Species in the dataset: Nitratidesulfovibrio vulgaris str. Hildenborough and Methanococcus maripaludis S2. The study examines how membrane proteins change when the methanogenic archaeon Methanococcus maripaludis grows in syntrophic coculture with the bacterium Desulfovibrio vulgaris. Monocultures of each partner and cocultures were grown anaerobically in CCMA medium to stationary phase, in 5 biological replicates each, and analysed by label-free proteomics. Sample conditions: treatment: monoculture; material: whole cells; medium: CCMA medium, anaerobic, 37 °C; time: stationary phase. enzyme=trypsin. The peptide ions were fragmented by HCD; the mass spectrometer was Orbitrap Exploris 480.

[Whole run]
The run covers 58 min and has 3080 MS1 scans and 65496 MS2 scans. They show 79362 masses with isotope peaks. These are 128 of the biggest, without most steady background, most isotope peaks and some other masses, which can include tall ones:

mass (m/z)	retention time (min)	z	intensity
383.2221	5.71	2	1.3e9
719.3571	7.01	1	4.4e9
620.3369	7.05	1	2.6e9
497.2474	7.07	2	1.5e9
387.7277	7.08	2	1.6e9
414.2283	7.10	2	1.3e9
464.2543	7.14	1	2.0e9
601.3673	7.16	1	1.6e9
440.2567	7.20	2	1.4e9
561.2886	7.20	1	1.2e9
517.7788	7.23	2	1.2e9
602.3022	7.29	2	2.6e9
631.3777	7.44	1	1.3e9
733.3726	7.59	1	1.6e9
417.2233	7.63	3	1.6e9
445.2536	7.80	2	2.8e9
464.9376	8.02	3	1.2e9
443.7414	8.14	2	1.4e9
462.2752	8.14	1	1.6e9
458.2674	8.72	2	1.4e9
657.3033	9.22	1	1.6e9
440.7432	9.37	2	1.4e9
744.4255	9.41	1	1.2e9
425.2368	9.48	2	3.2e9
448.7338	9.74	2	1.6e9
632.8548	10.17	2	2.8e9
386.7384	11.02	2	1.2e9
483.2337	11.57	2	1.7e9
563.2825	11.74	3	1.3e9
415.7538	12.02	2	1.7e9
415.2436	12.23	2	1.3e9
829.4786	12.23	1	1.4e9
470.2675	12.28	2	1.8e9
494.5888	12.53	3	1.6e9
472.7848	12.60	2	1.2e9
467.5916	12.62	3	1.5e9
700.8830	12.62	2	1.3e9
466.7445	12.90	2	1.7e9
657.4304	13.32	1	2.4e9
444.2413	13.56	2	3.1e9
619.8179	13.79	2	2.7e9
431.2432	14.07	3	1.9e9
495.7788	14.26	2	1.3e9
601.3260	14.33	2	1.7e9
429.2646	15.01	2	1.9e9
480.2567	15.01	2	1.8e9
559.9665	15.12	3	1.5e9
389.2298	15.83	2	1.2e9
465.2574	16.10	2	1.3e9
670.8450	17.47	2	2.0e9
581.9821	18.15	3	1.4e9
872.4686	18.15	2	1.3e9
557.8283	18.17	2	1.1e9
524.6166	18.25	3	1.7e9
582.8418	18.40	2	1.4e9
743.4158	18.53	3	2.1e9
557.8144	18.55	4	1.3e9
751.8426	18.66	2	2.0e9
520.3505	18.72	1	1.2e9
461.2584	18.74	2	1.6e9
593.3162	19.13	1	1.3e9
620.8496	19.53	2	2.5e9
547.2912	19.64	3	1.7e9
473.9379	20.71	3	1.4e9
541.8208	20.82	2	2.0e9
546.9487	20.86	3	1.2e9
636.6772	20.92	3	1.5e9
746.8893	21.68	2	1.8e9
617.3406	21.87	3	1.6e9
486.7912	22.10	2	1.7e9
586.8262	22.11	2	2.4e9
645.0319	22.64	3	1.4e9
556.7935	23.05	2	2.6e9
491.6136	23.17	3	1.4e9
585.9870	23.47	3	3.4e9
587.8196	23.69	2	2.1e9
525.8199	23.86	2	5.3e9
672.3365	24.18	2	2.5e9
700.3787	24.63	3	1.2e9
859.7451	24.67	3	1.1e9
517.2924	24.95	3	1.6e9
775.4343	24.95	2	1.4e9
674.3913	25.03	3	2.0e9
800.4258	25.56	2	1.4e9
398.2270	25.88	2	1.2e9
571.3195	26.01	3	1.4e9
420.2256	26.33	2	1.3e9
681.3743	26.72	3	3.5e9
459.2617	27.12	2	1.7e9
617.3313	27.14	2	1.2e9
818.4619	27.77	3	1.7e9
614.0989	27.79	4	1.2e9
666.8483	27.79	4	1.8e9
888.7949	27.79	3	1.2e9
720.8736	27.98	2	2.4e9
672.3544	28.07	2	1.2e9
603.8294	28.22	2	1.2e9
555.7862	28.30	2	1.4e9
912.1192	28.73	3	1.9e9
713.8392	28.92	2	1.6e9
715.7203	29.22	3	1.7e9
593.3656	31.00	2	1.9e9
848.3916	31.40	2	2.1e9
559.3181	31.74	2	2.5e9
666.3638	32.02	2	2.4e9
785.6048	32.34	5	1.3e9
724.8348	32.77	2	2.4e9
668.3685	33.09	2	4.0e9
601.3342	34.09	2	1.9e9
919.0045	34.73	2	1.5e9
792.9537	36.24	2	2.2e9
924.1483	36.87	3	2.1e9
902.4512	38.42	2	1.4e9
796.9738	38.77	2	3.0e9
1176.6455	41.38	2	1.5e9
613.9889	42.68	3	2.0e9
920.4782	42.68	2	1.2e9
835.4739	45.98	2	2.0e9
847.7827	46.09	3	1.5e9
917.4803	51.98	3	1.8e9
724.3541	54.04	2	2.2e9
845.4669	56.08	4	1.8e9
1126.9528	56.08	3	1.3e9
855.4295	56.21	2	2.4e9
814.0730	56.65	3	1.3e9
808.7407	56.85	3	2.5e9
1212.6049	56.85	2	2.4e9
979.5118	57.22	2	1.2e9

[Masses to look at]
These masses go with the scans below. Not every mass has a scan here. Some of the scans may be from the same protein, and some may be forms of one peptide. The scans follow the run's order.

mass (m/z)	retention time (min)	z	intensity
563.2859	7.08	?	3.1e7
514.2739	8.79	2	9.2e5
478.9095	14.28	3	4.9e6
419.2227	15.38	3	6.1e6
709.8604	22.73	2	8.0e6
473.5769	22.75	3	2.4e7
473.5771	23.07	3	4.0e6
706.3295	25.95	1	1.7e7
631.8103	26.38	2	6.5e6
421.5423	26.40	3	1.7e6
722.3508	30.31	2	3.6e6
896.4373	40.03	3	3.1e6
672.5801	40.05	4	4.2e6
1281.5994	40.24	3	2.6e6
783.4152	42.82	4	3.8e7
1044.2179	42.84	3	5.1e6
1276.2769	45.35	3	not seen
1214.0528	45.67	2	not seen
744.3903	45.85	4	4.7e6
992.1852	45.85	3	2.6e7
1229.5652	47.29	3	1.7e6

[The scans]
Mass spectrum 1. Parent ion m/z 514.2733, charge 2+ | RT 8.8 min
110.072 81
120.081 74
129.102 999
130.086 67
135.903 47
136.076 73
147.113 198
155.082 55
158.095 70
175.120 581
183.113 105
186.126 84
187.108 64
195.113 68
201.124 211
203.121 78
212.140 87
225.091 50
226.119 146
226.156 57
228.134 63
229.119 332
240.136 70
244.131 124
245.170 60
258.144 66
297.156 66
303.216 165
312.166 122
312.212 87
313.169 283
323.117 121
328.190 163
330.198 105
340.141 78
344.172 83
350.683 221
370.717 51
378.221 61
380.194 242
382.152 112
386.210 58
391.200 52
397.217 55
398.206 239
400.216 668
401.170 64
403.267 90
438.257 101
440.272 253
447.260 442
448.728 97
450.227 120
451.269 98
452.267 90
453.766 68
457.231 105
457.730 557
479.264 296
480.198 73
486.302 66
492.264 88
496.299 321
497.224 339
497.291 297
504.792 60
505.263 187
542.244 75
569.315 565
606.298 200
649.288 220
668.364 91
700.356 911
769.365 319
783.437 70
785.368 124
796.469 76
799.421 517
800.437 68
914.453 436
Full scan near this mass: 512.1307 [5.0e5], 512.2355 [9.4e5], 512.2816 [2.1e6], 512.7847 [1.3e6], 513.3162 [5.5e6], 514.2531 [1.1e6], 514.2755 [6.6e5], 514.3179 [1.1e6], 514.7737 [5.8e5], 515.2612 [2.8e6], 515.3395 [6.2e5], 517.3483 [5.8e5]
Marked peaks: 175.120 is y1 +R, 303.216 is y2 +K, 440.272 is y3 +H, 569.315 is y4 +E, 700.356 is y5 +M, 350.683 is y5^2+, 799.421 is y6 +V, 400.216 is y6^2+, 914.453 is y7 +D, 457.730 is y7^2+, 229.119 is b2 +LD, 328.190 is b3 +V, 158.095 is y1-NH3, 448.728 is y7-H2O^2+, 201.124 is a2, 505.263 is prec-H2O^2+, 110.072 is imm H
Candidate: LDVMEHKR, 0.99
Source protein: Fructose-1,6-bisphosphate aldolase/phosphatase (fbp, Q6M0F4)

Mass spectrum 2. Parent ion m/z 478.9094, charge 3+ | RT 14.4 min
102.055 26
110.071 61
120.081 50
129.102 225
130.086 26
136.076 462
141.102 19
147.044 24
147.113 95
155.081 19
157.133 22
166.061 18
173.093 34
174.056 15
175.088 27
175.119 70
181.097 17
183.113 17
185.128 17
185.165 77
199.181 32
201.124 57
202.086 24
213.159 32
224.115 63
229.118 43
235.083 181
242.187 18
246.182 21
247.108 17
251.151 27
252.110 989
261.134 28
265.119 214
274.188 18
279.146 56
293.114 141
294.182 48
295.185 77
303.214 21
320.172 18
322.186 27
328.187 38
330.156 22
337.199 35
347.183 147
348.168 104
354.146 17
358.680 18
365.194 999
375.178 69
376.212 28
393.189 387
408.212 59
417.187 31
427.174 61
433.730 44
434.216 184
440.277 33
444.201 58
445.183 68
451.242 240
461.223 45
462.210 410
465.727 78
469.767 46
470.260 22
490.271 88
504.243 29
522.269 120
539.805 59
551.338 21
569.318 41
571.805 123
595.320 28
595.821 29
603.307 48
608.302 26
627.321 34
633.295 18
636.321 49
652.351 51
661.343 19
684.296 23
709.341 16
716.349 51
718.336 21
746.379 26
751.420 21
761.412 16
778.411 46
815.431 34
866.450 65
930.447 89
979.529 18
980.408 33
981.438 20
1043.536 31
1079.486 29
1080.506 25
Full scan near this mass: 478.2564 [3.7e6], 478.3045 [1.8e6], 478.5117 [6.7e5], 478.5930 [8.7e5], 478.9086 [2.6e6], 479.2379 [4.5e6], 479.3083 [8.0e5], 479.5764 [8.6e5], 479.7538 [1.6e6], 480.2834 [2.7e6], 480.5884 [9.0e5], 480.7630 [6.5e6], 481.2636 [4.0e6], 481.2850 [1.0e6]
Relative to scan 1, this peptide measures about 407.17 Da heavier. The peaks in common include that scan's y1, y2, y3 and y4.
Marked peaks: 175.119 is y1 +R, 303.214 is y2 +K, 440.277 is y3 +H, 569.318 is y4 +E, 716.349 is y5 +M(+15.99), 358.680 is y5^2+, 815.431 is y6 +V, 408.212 is y6^2+, 930.447 is y7 +D, 465.727 is y7^2+, 1043.536 is y8 +L, 522.269 is y8^2+, 571.805 is y9^2+ +V, 636.321 is y10^2+ +E, 293.114 is b2 +YE, 652.351 is y5-CH4SO, 751.420 is y6-CH4SO, 376.212 is y6-CH4SO^2+, 866.450 is y7-CH4SO, 433.730 is y7-CH4SO^2+, 979.529 is y8-CH4SO, 490.271 is y8-CH4SO^2+, 539.805 is y9-CH4SO^2+, 627.321 is y10-H2O^2+, 265.119 is a2, 328.187 is internal VLD, 102.055 is imm E, 110.071 is imm H, 136.076 is imm Y
Candidate: YEVLDVM(+15.99)EHKR, 0.99
Source protein: Fructose-1,6-bisphosphate aldolase/phosphatase (fbp, Q6M0F4)

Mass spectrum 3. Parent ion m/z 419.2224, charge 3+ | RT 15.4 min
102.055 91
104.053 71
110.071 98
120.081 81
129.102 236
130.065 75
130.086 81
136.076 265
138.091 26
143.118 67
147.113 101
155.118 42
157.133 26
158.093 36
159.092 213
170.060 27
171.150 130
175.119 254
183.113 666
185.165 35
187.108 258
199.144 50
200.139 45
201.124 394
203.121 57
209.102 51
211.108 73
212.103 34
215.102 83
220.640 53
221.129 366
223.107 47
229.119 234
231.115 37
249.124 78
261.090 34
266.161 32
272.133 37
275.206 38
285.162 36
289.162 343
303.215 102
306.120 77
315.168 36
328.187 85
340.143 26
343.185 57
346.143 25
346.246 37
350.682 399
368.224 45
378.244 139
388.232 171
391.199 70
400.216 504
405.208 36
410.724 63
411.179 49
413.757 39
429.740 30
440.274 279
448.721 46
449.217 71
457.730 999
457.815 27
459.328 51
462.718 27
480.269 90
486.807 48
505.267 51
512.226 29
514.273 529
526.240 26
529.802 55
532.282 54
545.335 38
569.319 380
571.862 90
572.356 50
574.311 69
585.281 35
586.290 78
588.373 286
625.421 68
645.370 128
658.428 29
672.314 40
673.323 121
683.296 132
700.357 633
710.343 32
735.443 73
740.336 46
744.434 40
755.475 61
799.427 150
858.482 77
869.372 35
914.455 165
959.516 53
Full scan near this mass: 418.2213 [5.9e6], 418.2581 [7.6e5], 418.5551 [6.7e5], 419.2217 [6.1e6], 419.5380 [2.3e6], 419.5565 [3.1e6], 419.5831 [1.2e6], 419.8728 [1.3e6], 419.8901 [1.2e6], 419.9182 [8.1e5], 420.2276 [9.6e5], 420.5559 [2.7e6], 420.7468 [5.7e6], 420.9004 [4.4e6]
Relative to scan 1, this peptide measures about 228.11 Da heavier. Recurring here: that scan's y3, y4, y5, y5^2+, y6, y6^2+, y7 and y7^2+.
Marked peaks: 175.119 is y1 +R, 303.215 is y2 +K, 440.274 is y3 +H, 220.640 is y3^2+, 569.319 is y4 +E, 285.162 is y4^2+, 700.357 is y5 +M, 350.682 is y5^2+, 799.427 is y6 +V, 400.216 is y6^2+, 914.455 is y7 +D, 457.730 is y7^2+, 514.273 is y8^2+ +L, 343.185 is y8^3+, 229.119 is b2 +EV, 158.093 is y1-NH3, 448.721 is y7-H2O^2+, 449.217 is y7-NH3^2+, 505.267 is y8-H2O^2+, 211.108 is b2-H2O, 102.055 is a1, 201.124 is a2, 187.108 is internal DV-CO, 203.121 is internal VM-CO, 215.102 is internal DV, 231.115 is internal VM, 261.090 is internal ME, 266.161 is internal HK, 328.187 is internal VLD, 346.143 is internal DVM, 104.053 is imm M, 110.071 is imm H
Candidate: EVLDVMEHKR, 0.99
Source protein: Fructose-1,6-bisphosphate aldolase/phosphatase (fbp, Q6M0F4)

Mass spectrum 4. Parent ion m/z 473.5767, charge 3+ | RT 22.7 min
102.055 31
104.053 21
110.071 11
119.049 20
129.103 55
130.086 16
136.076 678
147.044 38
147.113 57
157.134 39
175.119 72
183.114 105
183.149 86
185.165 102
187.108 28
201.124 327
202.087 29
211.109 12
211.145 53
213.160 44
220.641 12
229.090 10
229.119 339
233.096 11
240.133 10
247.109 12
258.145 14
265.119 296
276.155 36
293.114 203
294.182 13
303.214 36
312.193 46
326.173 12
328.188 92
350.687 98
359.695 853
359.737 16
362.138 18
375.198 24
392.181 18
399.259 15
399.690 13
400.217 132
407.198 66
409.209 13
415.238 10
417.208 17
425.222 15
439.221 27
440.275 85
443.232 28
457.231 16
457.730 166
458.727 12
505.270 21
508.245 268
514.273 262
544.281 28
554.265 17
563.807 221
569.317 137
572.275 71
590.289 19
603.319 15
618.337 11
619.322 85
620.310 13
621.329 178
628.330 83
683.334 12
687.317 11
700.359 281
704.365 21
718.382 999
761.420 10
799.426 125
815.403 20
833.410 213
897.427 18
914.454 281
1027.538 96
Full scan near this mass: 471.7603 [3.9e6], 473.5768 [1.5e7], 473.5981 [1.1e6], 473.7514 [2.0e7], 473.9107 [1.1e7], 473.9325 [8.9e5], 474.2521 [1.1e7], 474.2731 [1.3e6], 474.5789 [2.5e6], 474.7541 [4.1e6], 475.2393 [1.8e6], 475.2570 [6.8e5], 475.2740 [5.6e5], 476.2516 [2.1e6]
Compared with scan 2, the neutral mass is about 16.00 Da lighter. The peaks in common include scan 2's b2, y1, y2, y3 and y4. Moved by the same mass, divided by the ion's charge: that scan's y5 to 700.359, y6 to 799.426, y6^2+ to 400.217, y7 to 914.454, y7^2+ to 457.730.
Marked peaks: 175.119 is y1 +R, 303.214 is y2 +K, 440.275 is y3 +H, 220.641 is y3^2+, 569.317 is y4 +E, 700.359 is y5 +M, 799.426 is y6 +V, 400.217 is y6^2+, 914.454 is y7 +D, 457.730 is y7^2+, 1027.538 is y8 +L, 514.273 is y8^2+, 563.807 is y9^2+ +V, 628.330 is y10^2+ +E, 293.114 is b2 +YE, 392.181 is b3 +V, 505.270 is b4 +L, 276.155 is y4-H2O^2+, 683.334 is y5-NH3, 897.427 is y7-NH3, 619.322 is y10-H2O^2+, 265.119 is a2, 185.165 is internal VL-CO, 213.160 is internal VL, 328.188 is internal VLD, 457.231 is internal EVLD, 102.055 is imm E, 104.053 is imm M, 110.071 is imm H, 136.076 is imm Y
Candidate: YEVLDVMEHKR, 0.99
Source protein: Fructose-1,6-bisphosphate aldolase/phosphatase (fbp, Q6M0F4)
Further peaks fit a co-eluting peptide: IDPLTMEK [z=2] - 147.113 is y1, 229.119 is b2, 326.173 is b3, 407.198 is y3, 508.245 is y4, 621.329 is y5, 718.382 is y6, 833.410 is y7

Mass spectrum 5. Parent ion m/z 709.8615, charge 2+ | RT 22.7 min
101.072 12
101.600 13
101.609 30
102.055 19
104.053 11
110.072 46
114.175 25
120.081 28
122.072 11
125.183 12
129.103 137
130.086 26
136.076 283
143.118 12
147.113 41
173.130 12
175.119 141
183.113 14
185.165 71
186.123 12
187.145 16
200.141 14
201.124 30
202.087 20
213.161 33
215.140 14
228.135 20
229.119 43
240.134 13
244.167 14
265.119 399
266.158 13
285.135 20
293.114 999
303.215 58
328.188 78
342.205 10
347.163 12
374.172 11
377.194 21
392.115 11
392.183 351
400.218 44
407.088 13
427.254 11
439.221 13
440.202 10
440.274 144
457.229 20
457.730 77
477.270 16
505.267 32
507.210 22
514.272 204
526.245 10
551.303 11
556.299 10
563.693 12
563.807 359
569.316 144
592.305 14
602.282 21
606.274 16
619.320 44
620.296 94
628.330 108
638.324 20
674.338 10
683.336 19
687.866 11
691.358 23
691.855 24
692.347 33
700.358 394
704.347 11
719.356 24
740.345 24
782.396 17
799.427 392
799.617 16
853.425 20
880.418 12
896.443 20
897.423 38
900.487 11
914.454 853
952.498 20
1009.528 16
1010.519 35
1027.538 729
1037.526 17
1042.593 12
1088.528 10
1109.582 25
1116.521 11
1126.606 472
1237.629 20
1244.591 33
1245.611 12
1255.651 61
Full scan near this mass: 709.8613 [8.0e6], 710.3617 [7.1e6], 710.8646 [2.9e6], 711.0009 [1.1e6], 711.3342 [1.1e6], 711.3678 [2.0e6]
Same neutral mass as scan 4, at another charge and at about the same time. Shared peaks include scan 4's y6, y6^2+, y7, y7^2+, y8, y8^2+, y9^2+ and y10^2+.
Marked peaks: 175.119 is y1 +R, 303.215 is y2 +K, 440.274 is y3 +H, 569.316 is y4 +E, 700.358 is y5 +M, 799.427 is y6 +V, 400.218 is y6^2+, 914.454 is y7 +D, 457.730 is y7^2+, 1027.538 is y8 +L, 514.272 is y8^2+, 1126.606 is y9 +V, 563.807 is y9^2+, 1255.651 is y10 +E, 628.330 is y10^2+, 293.114 is b2 +YE, 392.183 is b3 +V, 505.267 is b4 +L, 620.296 is b5 +D, 719.356 is b6 +V, 1244.591 is b10, 551.303 is y4-H2O, 683.336 is y5-NH3, 782.396 is y6-NH3, 896.443 is y7-H2O, 897.423 is y7-NH3, 1009.528 is y8-H2O, 1010.519 is y8-NH3, 1109.582 is y9-NH3, 1237.629 is y10-H2O, 619.320 is y10-H2O^2+, 374.172 is b3-H2O, 602.282 is b5-H2O, 265.119 is a2, 477.270 is a4, 185.165 is internal VL-CO, 201.124 is internal EV-CO, 213.161 is internal VL, 229.119 is internal EV, 328.188 is internal VLD, 342.205 is internal EVL, 427.254 is internal VLDV, 457.229 is internal EVLD, 526.245 is internal MEHK, 102.055 is imm E, 104.053 is imm M, 110.072 is imm H, 136.076 is imm Y
Candidate: YEVLDVMEHKR, 0.99
Source protein: Fructose-1,6-bisphosphate aldolase/phosphatase (fbp, Q6M0F4)

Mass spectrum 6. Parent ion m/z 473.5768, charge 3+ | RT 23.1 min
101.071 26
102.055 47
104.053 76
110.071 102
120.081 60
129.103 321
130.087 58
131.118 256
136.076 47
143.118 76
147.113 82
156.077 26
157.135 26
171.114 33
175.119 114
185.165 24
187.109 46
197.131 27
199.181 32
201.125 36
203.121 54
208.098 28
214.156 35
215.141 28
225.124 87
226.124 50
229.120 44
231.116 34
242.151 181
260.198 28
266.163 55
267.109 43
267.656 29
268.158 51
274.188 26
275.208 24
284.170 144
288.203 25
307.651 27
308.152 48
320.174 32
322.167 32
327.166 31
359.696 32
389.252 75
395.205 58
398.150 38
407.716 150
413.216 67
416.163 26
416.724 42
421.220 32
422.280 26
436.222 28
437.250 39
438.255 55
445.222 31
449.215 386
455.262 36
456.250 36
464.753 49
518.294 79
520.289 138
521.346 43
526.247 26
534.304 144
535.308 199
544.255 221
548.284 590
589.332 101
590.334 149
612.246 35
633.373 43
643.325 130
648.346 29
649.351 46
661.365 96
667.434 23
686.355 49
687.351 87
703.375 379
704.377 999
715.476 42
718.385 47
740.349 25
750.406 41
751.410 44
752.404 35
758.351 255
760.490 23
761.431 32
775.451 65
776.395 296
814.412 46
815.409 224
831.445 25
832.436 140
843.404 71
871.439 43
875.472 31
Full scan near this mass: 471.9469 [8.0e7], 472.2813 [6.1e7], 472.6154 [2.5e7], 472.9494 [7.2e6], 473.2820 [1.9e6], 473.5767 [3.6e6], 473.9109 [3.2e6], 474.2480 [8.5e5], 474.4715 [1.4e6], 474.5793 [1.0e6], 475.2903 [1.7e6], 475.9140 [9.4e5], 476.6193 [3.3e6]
Marked peaks: 147.113 is y1 +K, 284.170 is y2 +H, 413.216 is y3 +E, 544.255 is y4 +M, 643.325 is y5 +V, 322.167 is y5^2+, 758.351 is y6 +D, 871.439 is y7 +L, 436.222 is y7^2+, 320.174 is b2 +RY, 449.215 is b3 +E, 548.284 is b4 +V, 661.365 is b5 +L, 776.395 is b6 +D, 875.472 is b7 +V, 129.103 is y1-H2O, 130.087 is y1-NH3, 266.163 is y2-H2O, 395.205 is y3-H2O, 526.247 is y4-H2O, 740.349 is y6-H2O, 421.220 is a3, 520.289 is a4, 633.373 is a5, 398.150 is internal MEH, 102.055 is imm E, 104.053 is imm M, 110.071 is imm H, 136.076 is imm Y
Candidate: RYEVLDVMEHK, 0.99
Source protein: Fructose-1,6-bisphosphate aldolase/phosphatase (fbp, Q6M0F4)

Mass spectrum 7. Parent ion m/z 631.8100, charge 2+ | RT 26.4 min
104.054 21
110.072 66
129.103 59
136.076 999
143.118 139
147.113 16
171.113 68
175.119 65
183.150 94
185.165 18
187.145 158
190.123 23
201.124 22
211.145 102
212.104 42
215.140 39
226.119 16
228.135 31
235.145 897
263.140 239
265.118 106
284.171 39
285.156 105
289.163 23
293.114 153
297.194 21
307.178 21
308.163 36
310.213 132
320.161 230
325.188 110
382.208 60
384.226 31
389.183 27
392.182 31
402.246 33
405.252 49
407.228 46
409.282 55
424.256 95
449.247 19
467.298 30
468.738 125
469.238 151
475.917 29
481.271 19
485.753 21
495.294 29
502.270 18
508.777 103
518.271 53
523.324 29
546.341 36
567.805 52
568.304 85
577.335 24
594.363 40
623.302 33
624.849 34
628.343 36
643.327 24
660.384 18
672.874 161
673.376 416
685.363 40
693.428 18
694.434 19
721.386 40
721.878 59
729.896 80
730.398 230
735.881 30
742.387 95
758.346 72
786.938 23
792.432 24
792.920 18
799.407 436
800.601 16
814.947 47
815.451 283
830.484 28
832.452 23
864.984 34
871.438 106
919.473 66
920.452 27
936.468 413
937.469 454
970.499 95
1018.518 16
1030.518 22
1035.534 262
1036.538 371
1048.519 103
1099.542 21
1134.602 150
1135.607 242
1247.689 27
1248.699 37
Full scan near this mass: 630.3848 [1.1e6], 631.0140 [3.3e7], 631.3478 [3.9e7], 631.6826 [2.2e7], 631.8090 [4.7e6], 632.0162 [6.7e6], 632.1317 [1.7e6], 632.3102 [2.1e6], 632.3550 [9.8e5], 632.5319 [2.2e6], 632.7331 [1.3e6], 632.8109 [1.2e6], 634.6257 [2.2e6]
Against scan 4, the neutral mass is about 156.10 Da lighter. Recurring here: that scan's b2 and b3. Shifted by that mass: scan 4's y2 to 147.113 (y1 here), y3 to 284.171 (y2 here), y6 to 643.327 (y5 here), y7 to 758.346 (y6 here), y8 to 871.438 (y7 here).
Marked peaks: 147.113 is y1 +K, 284.171 is y2 +H, 643.327 is y5 +VME, 758.346 is y6 +D, 871.438 is y7 +L, 970.499 is y8 +V, 485.753 is y8^2+, 1099.542 is y9 +E, 293.114 is b2 +YE, 392.182 is b3 +V, 129.103 is y1-H2O, 265.118 is a2, 623.302 is prec-NH3^2+, 104.054 is imm M, 110.072 is imm H, 136.076 is imm Y
Candidate: YEVLDVMEHK, 0.99
Source protein: Fructose-1,6-bisphosphate aldolase/phosphatase (fbp, Q6M0F4)
Further peaks fit a co-eluting peptide: YVGINPIVVHGGGPEINR [z=3] - 175.119 is y1, 263.140 is b2, 289.163 is y2, 320.161 is b3, 402.246 is y3, 628.343 is y5, 685.363 is y6, 742.387 is y7, 799.407 is y8, 936.468 is y9, 1035.534 is y10, 1134.602 is y11, 1247.689 is y12

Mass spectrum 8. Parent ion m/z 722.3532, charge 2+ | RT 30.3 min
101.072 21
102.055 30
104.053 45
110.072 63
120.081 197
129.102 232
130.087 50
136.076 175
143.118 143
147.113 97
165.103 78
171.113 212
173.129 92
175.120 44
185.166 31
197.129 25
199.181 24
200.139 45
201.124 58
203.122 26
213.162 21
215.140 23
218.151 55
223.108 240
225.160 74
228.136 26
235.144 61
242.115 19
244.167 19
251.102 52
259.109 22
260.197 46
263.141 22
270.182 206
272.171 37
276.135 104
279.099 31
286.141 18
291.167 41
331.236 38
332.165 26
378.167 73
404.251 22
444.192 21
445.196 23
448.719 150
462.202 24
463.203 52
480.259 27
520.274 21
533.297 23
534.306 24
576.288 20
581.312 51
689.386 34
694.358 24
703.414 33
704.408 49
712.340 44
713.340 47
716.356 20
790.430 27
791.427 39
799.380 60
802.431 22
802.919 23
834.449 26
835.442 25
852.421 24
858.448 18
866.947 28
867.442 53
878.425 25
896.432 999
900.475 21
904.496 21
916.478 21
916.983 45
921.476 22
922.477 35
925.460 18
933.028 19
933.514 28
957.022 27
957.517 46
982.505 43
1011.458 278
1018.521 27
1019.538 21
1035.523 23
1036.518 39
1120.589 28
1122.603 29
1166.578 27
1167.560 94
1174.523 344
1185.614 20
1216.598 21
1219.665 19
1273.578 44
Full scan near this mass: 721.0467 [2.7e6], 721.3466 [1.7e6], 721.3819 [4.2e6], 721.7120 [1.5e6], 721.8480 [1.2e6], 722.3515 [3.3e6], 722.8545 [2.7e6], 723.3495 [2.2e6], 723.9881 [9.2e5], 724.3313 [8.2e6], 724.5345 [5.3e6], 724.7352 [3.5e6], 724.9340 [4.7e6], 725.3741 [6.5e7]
Marked peaks: 175.120 is y1 +R, 480.259 is y4 +TGF, 712.340 is y6 +MT, 799.380 is y7 +S, 896.432 is y8 +P, 448.719 is y8^2+, 1011.458 is y9 +D, 1174.523 is y10 +Y, 171.113 is b2 +GL, 270.182 is b3 +V, 878.425 is y8-H2O, 143.118 is a2, 185.166 is internal LV-CO, 213.162 is internal LV, 235.144 is internal VY-CO, 251.102 is internal YD-CO, 263.141 is internal VY, 279.099 is internal YD, 378.167 is internal VYD, 104.053 is imm M, 120.081 is imm F, 136.076 is imm Y
Candidate: GLVYDPSMTTGFR, 0.99
Source protein: Fructose-1,6-bisphosphate aldolase/phosphatase (fbp, Q6M0F4)

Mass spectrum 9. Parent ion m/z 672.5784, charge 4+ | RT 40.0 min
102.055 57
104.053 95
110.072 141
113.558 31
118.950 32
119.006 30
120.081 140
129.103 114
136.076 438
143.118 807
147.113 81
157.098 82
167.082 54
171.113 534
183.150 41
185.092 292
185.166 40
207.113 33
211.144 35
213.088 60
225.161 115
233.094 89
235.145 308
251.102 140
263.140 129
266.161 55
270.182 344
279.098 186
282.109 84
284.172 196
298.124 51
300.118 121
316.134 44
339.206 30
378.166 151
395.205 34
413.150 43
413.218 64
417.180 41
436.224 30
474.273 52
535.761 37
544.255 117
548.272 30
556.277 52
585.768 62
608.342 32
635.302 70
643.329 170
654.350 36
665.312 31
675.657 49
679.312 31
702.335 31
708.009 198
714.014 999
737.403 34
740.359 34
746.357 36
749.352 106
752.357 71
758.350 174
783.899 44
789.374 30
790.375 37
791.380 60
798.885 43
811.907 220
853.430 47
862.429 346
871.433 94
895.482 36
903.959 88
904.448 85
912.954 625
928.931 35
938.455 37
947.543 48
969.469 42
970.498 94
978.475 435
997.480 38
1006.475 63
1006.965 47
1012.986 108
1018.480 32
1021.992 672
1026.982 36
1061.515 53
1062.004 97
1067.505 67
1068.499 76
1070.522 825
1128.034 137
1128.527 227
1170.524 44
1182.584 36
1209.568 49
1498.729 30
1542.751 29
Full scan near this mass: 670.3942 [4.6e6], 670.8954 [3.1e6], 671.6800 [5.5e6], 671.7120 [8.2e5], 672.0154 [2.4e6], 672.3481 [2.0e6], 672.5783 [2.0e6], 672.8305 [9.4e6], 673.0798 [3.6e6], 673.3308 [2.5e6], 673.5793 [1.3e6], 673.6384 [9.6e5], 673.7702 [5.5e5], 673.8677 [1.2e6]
Against scan 8, this peptide measures about 1243.59 Da heavier. The peaks in common include that scan's b2 and b3. Shifted by that mass, divided by the ion's charge: scan 8's y8^2+ to 1070.522 (y18^2+ here).
Marked peaks: 147.113 is y1 +K, 284.172 is y2 +H, 413.218 is y3 +E, 207.113 is y3^2+, 544.255 is y4 +M, 643.329 is y5 +V, 758.350 is y6 +D, 871.433 is y7 +L, 436.224 is y7^2+, 970.498 is y8 +V, 811.907 is y13^2+, 862.429 is y14^2+ +T, 912.954 is y15^2+ +T, 978.475 is y16^2+ +M, 1021.992 is y17^2+ +S, 1070.522 is y18^2+ +P, 714.014 is y18^3+, 1128.034 is y19^2+ +D, 752.357 is y19^3+, 1209.568 is y20^2+ +Y, 171.113 is b2 +GL, 270.182 is b3 +V, 548.272 is b5 +YD, 129.103 is y1-H2O, 266.161 is y2-H2O, 395.205 is y3-H2O, 853.430 is y7-H2O, 903.959 is y15-H2O^2+, 904.448 is y15-NH3^2+, 969.469 is y16-H2O^2+, 1012.986 is y17-H2O^2+, 1061.515 is y18-H2O^2+, 1062.004 is y18-NH3^2+, 143.118 is a2, 157.098 is internal PS-CO, 167.082 is internal PS-H2O, 185.092 is internal PS, 213.088 is internal DP, 233.094 is internal MT, 235.145 is internal VY-CO, 251.102 is internal YD-CO, 263.140 is internal VY, 279.098 is internal YD, 282.109 is internal DPS-H2O, 298.124 is internal PSM-H2O, 300.118 is internal DPS, 316.134 is internal PSM, 378.166 is internal VYD, 417.180 is internal PSMT, 102.055 is imm E, 104.053 is imm M, 110.072 is imm H, 120.081 is imm F, 136.076 is imm Y, 1128.527 is y19^2+ M+1
Candidate: GLVYDPSMTTGFRYEVLDVMEHK, 0.99
Source protein: Fructose-1,6-bisphosphate aldolase/phosphatase (fbp, Q6M0F4)

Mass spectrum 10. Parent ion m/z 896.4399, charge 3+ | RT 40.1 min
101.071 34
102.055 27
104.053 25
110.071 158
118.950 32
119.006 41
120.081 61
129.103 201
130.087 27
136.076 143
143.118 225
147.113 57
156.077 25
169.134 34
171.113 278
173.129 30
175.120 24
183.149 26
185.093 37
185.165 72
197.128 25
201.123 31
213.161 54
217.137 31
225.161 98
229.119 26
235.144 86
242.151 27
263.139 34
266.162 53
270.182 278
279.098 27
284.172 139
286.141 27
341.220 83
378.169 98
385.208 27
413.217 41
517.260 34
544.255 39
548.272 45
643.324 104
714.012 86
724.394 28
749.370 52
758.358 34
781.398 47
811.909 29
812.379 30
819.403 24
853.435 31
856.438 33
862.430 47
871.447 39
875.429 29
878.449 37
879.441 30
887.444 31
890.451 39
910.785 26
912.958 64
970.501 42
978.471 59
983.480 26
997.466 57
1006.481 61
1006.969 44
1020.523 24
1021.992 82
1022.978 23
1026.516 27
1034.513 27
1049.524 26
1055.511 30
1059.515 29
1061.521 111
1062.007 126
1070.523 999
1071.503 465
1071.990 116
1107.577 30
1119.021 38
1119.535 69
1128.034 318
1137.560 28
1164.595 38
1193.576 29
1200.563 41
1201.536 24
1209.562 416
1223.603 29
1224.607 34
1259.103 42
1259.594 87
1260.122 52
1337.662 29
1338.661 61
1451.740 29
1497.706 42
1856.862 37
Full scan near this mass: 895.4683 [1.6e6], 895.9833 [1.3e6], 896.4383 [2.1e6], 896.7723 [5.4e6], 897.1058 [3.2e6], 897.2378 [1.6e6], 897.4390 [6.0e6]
Same neutral mass as scan 9, at another charge and at about the same time. Recurring here: scan 9's y13^2+, y14^2+, y15^2+, y16^2+, y17^2+, y18^2+, y19^2+ and y20^2+.
Marked peaks: 147.113 is y1 +K, 284.172 is y2 +H, 413.217 is y3 +E, 544.255 is y4 +M, 643.324 is y5 +V, 758.358 is y6 +D, 871.447 is y7 +L, 970.501 is y8 +V, 811.909 is y13^2+, 862.430 is y14^2+ +T, 912.958 is y15^2+ +T, 978.471 is y16^2+ +M, 1021.992 is y17^2+ +S, 1070.523 is y18^2+ +P, 1128.034 is y19^2+ +D, 1209.562 is y20^2+ +Y, 1259.103 is y21^2+ +V, 171.113 is b2 +GL, 270.182 is b3 +V, 548.272 is b5 +YD, 1022.978 is b18^2+, 129.103 is y1-H2O, 130.087 is y1-NH3, 266.162 is y2-H2O, 853.435 is y7-H2O, 1061.521 is y18-H2O^2+, 1062.007 is y18-NH3^2+, 1119.021 is y19-H2O^2+, 1119.535 is y19-NH3^2+, 1200.563 is y20-H2O^2+, 1193.576 is b21-H2O^2+, 143.118 is a2, 185.093 is internal PS, 185.165 is internal LV-CO, 201.123 is internal EV-CO, 213.161 is internal LV, 229.119 is internal EV, 235.144 is internal VY-CO, 263.139 is internal VY, 279.098 is internal YD, 378.169 is internal VYD, 102.055 is imm E, 104.053 is imm M, 110.071 is imm H, 120.081 is imm F, 136.076 is imm Y
Candidate: GLVYDPSMTTGFRYEVLDVMEHK, 0.99
Source protein: Fructose-1,6-bisphosphate aldolase/phosphatase (fbp, Q6M0F4)

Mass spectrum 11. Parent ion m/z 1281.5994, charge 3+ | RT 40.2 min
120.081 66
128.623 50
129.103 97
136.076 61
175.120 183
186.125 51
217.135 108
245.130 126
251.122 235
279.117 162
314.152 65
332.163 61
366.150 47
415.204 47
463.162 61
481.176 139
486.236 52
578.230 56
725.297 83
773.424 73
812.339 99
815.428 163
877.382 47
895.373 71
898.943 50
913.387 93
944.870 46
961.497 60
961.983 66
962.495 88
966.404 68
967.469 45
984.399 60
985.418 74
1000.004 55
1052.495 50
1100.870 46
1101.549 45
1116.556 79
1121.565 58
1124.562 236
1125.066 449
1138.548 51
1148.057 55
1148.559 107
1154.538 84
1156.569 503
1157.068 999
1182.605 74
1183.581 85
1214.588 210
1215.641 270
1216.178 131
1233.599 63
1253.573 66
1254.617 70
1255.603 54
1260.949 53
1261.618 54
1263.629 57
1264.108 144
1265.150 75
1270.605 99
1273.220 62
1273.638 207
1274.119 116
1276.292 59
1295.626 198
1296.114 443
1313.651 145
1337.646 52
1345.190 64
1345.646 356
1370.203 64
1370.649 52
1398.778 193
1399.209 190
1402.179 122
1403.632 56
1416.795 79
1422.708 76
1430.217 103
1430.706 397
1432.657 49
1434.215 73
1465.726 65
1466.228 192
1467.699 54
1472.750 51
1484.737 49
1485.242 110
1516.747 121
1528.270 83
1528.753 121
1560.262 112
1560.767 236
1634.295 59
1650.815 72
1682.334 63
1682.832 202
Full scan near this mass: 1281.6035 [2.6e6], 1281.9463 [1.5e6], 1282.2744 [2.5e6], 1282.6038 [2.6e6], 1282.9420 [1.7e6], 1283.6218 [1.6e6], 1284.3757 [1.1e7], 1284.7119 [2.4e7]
Marked peaks: 175.120 is y1 +R, 815.428 is y6, 1156.569 is y19^2+, 1295.626 is y21^2+ +YD, 1430.217 is y24^2+ +GLV, 1465.726 is y25^2+ +A, 279.117 is b2 +MF, 366.150 is b3 +S, 481.176 is b4 +D, 578.230 is b5 +P, 725.297 is b6 +F, 812.339 is b7 +S, 913.387 is b8 +T, 984.399 is b9 +A, 1154.538 is b11 +GL, 1253.573 is b12 +V, 1254.617 is y10-NH3, 1124.562 is y19-CH4SO^2+, 1148.057 is y19-NH3^2+, 463.162 is b4-H2O, 895.373 is b8-H2O, 966.404 is b9-H2O, 251.122 is a2, 314.152 is internal PFS-H2O, 332.163 is internal PFS, 120.081 is imm F, 136.076 is imm Y, 1125.066 is y19-CH4SO^2+ M+1, 1148.559 is y19-NH3^2+ M+1, 1157.068 is y19^2+ M+1, 1466.228 is y25^2+ M+1
Candidate: MFSDPFSTAGLVYDPSMTTGFRYEVLDVM(+15.99)EHKR, 0.90
Source protein: Fructose-1,6-bisphosphate aldolase/phosphatase (fbp, Q6M0F4)

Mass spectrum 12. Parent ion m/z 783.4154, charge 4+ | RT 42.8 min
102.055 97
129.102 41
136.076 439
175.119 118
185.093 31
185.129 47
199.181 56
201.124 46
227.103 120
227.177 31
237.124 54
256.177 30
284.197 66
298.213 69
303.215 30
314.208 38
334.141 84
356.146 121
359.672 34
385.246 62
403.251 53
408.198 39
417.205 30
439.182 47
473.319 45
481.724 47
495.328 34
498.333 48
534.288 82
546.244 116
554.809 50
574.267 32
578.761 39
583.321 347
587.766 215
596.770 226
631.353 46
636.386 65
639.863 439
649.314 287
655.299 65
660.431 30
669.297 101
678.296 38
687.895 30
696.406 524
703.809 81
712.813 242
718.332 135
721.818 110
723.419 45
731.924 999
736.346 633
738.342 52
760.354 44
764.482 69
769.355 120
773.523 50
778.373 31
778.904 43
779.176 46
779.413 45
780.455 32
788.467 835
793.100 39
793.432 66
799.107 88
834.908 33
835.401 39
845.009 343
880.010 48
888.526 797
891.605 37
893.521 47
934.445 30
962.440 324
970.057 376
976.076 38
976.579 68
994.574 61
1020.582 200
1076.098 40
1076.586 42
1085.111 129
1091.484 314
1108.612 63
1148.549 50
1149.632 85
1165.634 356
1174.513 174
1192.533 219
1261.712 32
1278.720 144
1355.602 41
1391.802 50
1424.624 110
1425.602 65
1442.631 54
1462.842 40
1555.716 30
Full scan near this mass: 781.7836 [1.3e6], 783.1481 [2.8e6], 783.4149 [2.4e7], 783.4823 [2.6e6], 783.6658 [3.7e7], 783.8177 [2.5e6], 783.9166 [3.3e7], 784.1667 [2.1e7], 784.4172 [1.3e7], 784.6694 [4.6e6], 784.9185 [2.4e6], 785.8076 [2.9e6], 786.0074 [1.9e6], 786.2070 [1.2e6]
Marked peaks: 175.119 is y1 +R, 303.215 is y2 +K, 473.319 is y4 +AV, 636.386 is y5 +Y, 764.482 is y6 +K, 893.521 is y7 +E, 994.574 is y8 +T, 1108.612 is y9 +N, 554.809 is y9^2+, 1165.634 is y10 +G, 583.321 is y10^2+, 1278.720 is y11 +I, 639.863 is y11^2+, 1391.802 is y12 +L, 696.406 is y12^2+, 1462.842 is y13 +A, 731.924 is y13^2+, 788.467 is y14^2+ +L, 845.009 is y15^2+ +L, 888.526 is y16^2+ +S, 970.057 is y17^2+ +Y, 1020.582 is y18^2+ +T, 1085.111 is y19^2+ +E, 1149.632 is y20^2+ +E, 799.107 is y21^3+ +P, 256.177 is b2 +RV, 403.251 is b3 +F, 534.288 is b4 +M, 649.314 is b5 +D, 736.346 is b6 +S, 417.205 is b7^2+ +P, 962.440 is b8 +E, 481.724 is b8^2+, 1091.484 is b9 +E, 546.244 is b9^2+, 1192.533 is b10 +T, 596.770 is b10^2+, 1355.602 is b11 +Y, 678.296 is b11^2+, 1442.631 is b12 +S, 721.818 is b12^2+, 1555.716 is b13 +L, 834.908 is b14^2+ +L, 631.353 is y11-NH3^2+, 687.895 is y12-NH3^2+, 880.010 is y16-NH3^2+, 1076.098 is y19-H2O^2+, 1076.586 is y19-NH3^2+, 718.332 is b6-H2O, 359.672 is b6-H2O^2+, 408.198 is b7-H2O^2+, 1174.513 is b10-H2O, 587.766 is b10-H2O^2+, 669.297 is b11-H2O^2+, 1424.624 is b12-H2O, 1425.602 is b12-NH3, 712.813 is b12-H2O^2+, 769.355 is b13-H2O^2+, 934.445 is a8, 778.904 is prec-H2O^4+, 185.093 is internal SP, 185.129 is internal LA, 199.181 is internal LL-CO, 201.124 is internal SL, 227.103 is internal PE, 227.177 is internal LL, 284.197 is internal LIG, 298.213 is internal LLA, 314.208 is internal SLL, 356.146 is internal PEE, 385.246 is internal SLLA, 102.055 is imm E, 136.076 is imm Y
Candidate: RVFMDSPEETYSLLALIGNTEKYAVKR, 0.99
Source protein: Fructose-1,6-bisphosphate aldolase/phosphatase (fbp, Q6M0F4)

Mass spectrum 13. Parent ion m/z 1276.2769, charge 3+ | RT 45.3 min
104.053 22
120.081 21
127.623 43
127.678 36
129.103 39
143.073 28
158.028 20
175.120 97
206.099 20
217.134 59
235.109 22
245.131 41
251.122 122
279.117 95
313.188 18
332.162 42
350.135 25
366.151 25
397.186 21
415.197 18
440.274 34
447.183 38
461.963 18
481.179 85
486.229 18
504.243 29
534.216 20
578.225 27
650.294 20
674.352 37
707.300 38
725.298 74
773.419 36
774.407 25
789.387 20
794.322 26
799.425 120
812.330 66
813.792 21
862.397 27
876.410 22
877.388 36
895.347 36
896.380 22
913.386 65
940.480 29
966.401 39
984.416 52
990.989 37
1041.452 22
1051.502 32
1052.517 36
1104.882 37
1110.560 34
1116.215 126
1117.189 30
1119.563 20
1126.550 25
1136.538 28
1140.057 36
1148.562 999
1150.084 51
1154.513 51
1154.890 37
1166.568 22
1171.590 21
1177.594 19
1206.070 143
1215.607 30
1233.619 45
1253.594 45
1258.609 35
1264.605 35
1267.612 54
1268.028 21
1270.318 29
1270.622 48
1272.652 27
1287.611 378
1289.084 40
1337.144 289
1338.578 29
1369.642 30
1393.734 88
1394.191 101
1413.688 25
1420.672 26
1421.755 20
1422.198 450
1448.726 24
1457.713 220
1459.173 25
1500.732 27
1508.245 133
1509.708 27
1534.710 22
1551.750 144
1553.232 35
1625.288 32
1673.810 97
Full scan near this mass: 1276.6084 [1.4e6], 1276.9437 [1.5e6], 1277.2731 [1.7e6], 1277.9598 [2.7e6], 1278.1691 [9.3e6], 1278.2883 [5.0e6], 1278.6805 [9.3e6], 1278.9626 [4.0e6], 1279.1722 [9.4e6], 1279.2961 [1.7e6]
Compared with scan 11, this peptide measures about 15.97 Da lighter. Shared peaks include scan 11's b5, b6, b7, b8, b9, b11, b12 and y1. Shifted by that mass, divided by the ion's charge: scan 11's y19^2+ to 1148.562, y25^2+ to 1457.713.
Marked peaks: 175.120 is y1 +R, 440.274 is y3 +HK, 799.425 is y6 +VME, 940.480 is y15^2+, 990.989 is y16^2+ +T, 1148.562 is y19^2+ +PSM, 1206.070 is y20^2+ +D, 1287.611 is y21^2+ +Y, 1337.144 is y22^2+ +V, 1422.198 is y24^2+ +GL, 1457.713 is y25^2+ +A, 1508.245 is y26^2+ +T, 1551.750 is y27^2+ +S, 1625.288 is y28^2+ +F, 1673.810 is y29^2+ +P, 279.117 is b2 +MF, 366.151 is b3 +S, 481.179 is b4 +D, 578.225 is b5 +P, 725.298 is b6 +F, 812.330 is b7 +S, 913.386 is b8 +T, 984.416 is b9 +A, 1041.452 is b10 +G, 1154.513 is b11 +L, 1253.594 is b12 +V, 1140.057 is y19-NH3^2+, 1413.688 is y24-NH3^2+, 1448.726 is y25-H2O^2+, 707.300 is b6-H2O, 794.322 is b7-H2O, 966.401 is b9-H2O, 251.122 is a2, 217.134 is internal PF-CO, 235.109 is internal FS, 245.131 is internal PF, 332.162 is internal PFS, 350.135 is internal FSD, 504.243 is internal PFSTA, 104.053 is imm M, 120.081 is imm F
Candidate: MFSDPFSTAGLVYDPSMTTGFRYEVLDVMEHKR, 0.99
Source protein: Fructose-1,6-bisphosphate aldolase/phosphatase (fbp, Q6M0F4)

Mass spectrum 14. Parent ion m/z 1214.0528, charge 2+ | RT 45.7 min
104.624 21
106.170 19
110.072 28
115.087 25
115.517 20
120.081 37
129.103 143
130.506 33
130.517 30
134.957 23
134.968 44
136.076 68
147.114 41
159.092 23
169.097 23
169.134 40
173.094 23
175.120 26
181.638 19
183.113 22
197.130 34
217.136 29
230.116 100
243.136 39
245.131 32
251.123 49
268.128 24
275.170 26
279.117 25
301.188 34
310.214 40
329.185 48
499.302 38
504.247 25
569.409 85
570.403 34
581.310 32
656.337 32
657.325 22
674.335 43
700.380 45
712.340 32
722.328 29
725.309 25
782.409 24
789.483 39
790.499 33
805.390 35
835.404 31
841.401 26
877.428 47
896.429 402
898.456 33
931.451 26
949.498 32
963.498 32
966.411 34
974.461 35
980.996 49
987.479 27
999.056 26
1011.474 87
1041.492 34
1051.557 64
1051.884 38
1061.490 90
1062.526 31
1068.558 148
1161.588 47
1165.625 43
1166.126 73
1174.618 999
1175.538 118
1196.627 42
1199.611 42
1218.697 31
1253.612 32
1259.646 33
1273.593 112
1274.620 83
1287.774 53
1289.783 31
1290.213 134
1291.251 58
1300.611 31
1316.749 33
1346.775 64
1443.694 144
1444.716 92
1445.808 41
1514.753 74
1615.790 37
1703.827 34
Compared with scan 8, this peptide measures about 983.40 Da heavier. Shared peaks include that scan's y1, y6, y8 and y9.
Marked peaks: 175.120 is y1 +R, 581.310 is y5, 712.340 is y6 +M, 896.429 is y8 +PS, 1011.474 is y9 +D, 1273.593 is y11 +VY, 1443.694 is y13 +GL, 1514.753 is y14 +A, 1615.790 is y15 +T, 279.117 is b2 +MF, 725.309 is b6, 1253.612 is b12, 966.411 is b9-H2O, 251.123 is a2, 504.247 is internal PFSTA, 120.081 is imm F, 136.076 is imm Y
Candidate: MFSDPFSTAGLVYDPSMTTGFR, 0.99
Source protein: Fructose-1,6-bisphosphate aldolase/phosphatase (fbp, Q6M0F4)
Further peaks fit a co-eluting peptide: TAGVPVLPGREESIESEEEAIEVADEIGYPVIIK [z=3] - 147.114 is y1, 173.094 is b2, 230.116 is b3, 329.185 is b4, 569.409 is y5, 1316.749 is y12

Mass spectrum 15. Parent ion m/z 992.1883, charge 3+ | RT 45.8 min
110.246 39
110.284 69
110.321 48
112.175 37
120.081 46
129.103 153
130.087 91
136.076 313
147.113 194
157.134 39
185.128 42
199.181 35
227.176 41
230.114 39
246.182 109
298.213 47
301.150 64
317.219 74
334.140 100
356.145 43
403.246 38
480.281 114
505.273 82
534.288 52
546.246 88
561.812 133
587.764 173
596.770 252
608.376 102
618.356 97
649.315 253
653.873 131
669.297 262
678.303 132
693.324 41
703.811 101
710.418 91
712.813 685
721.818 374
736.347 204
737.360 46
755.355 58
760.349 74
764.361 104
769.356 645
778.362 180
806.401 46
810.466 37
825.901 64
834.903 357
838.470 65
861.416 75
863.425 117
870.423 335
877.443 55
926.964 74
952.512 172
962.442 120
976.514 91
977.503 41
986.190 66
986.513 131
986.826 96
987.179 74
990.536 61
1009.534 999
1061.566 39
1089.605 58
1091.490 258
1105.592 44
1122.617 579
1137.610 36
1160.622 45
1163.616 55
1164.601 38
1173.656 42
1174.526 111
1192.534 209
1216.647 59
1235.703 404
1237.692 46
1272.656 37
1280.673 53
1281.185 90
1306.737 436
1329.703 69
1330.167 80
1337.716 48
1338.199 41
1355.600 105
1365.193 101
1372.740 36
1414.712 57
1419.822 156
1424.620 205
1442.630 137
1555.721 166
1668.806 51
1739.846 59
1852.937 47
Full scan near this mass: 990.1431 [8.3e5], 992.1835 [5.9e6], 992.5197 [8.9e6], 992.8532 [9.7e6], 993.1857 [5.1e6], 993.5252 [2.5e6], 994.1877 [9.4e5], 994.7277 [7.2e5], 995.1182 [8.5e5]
Against scan 12, this peptide measures about 156.09 Da lighter. Recurring here: that scan's b10, b10^2+, b11, b11^2+, b12, b12^2+, b13 and b14^2+. Shifted by that mass, divided by the ion's charge: that scan's y8 to 838.470 (y7 here), y9 to 952.512 (y8 here), y10 to 1009.534 (y9 here), y10^2+ to 505.273 (y9^2+ here), y11 to 1122.617 (y10 here).
Marked peaks: 147.113 is y1 +K, 246.182 is y2 +V, 317.219 is y3 +A, 480.281 is y4 +Y, 608.376 is y5 +K, 838.470 is y7 +TE, 952.512 is y8 +N, 1009.534 is y9 +G, 505.273 is y9^2+, 1122.617 is y10 +I, 561.812 is y10^2+, 1235.703 is y11 +L, 618.356 is y11^2+, 1306.737 is y12 +A, 653.873 is y12^2+, 1419.822 is y13 +L, 710.418 is y13^2+, 810.466 is y15^2+ +SL, 1163.616 is y21^2+, 403.246 is b3 +RVF, 534.288 is b4 +M, 649.315 is b5 +D, 736.347 is b6 +S, 962.442 is b8 +PE, 1091.490 is b9 +E, 546.246 is b9^2+, 1192.534 is b10 +T, 596.770 is b10^2+, 1355.600 is b11 +Y, 678.303 is b11^2+, 1442.630 is b12 +S, 721.818 is b12^2+, 1555.721 is b13 +L, 778.362 is b13^2+, 1668.806 is b14 +L, 834.903 is b14^2+, 1739.846 is b15 +A, 870.423 is b15^2+, 1852.937 is b16 +L, 926.964 is b16^2+, 1365.193 is b24^2+, 1414.712 is b25^2+ +V, 129.103 is y1-H2O, 130.087 is y1-NH3, 1105.592 is y10-NH3, 120.081 is b2-NH3^2+, 1174.526 is b10-H2O, 587.764 is b10-H2O^2+, 669.297 is b11-H2O^2+, 1424.620 is b12-H2O, 712.813 is b12-H2O^2+, 769.356 is b13-H2O^2+, 825.901 is b14-H2O^2+, 861.416 is b15-H2O^2+, 986.513 is prec-NH3^3+, 157.134 is internal LA-CO, 185.128 is internal LA, 199.181 is internal LL-CO, 227.176 is internal LL, 298.213 is internal LLA, 356.145 is internal PEE, 136.076 is imm Y
Candidate: RVFMDSPEETYSLLALIGNTEKYAVK, 0.99
Source protein: Fructose-1,6-bisphosphate aldolase/phosphatase (fbp, Q6M0F4)

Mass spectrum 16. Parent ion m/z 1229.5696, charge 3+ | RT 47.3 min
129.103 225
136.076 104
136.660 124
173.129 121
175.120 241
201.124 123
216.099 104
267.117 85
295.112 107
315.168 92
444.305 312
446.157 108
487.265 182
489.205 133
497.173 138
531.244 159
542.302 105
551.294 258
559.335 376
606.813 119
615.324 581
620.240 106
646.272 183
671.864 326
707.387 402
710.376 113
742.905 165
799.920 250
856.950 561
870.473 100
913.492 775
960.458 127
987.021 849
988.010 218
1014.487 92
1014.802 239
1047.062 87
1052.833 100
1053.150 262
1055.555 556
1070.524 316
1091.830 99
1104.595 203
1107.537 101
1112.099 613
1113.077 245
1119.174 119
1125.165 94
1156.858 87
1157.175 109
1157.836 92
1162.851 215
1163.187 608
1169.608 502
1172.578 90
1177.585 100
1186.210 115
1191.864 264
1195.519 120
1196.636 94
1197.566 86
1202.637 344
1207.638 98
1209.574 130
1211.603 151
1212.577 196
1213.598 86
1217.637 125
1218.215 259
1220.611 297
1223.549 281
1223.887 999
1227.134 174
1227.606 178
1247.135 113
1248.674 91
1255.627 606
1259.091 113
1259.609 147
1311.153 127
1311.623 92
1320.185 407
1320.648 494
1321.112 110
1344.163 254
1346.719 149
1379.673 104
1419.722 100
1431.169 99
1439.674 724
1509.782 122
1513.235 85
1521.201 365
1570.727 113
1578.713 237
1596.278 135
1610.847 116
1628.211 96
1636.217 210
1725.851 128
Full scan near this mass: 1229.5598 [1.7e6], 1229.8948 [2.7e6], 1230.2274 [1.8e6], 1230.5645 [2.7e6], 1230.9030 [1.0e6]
Compared with scan 10, this peptide measures about 999.39 Da heavier. Recurring here: that scan's y18^2+, y20^2+ and y21^2+.
Marked peaks: 1070.524 is y18^2+, 1209.574 is y20^2+ +YD, 1259.091 is y21^2+ +V, 1344.163 is y23^2+ +GL, 1379.673 is y24^2+ +A, 295.112 is b2 +M(+15.99)F, 497.173 is b4 +SD, 129.103 is y1-H2O, 267.117 is a2, 1223.549 is prec-H2O^3+, 1223.887 is prec-NH3^3+, 136.076 is imm Y
Candidate: M(+15.99)FSDPFSTAGLVYDPSMTTGFRYEVLDVMEHK, 0.60
Source protein: Fructose-1,6-bisphosphate aldolase/phosphatase (fbp, Q6M0F4), if the peptide is right

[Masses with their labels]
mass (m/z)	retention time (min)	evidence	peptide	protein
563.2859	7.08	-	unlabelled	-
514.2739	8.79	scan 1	LDVMEHKR	fbp
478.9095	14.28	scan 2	YEVLDVM(+15.99)EHKR	fbp
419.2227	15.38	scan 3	EVLDVMEHKR	fbp
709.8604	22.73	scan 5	YEVLDVMEHKR	fbp
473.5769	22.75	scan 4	YEVLDVMEHKR	fbp
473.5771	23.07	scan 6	RYEVLDVMEHK	fbp
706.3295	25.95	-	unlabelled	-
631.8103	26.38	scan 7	YEVLDVMEHK	fbp
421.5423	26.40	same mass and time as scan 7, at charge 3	YEVLDVMEHK	fbp
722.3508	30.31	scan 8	GLVYDPSMTTGFR	fbp
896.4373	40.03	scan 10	GLVYDPSMTTGFRYEVLDVMEHK	fbp
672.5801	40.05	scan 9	GLVYDPSMTTGFRYEVLDVMEHK	fbp
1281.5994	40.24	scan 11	MFSDPFSTAGLVYDPSMTTGFRYEVLDVM(+15.99)EHKR	fbp
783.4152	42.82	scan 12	RVFMDSPEETYSLLALIGNTEKYAVKR	fbp
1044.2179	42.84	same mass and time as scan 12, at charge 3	RVFMDSPEETYSLLALIGNTEKYAVKR	fbp
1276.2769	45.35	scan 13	MFSDPFSTAGLVYDPSMTTGFRYEVLDVMEHKR	fbp
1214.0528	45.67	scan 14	MFSDPFSTAGLVYDPSMTTGFR	fbp
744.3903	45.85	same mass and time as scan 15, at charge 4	RVFMDSPEETYSLLALIGNTEKYAVK	fbp
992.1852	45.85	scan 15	RVFMDSPEETYSLLALIGNTEKYAVK	fbp
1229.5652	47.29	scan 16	M(+15.99)FSDPFSTAGLVYDPSMTTGFRYEVLDVMEHK (uncertain)	fbp, if the peptide is right

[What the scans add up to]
- Scans 1, 2, 3, 4, 5, 6, 7, 8, 9, 10, 11, 12, 13, 14 and 15: 11 peptides of Fructose-1,6-bisphosphate aldolase/phosphatase (fbp, Q6M0F4). These scans cover residues 146-204 of its 383 residues. Scan 16 may belong here too.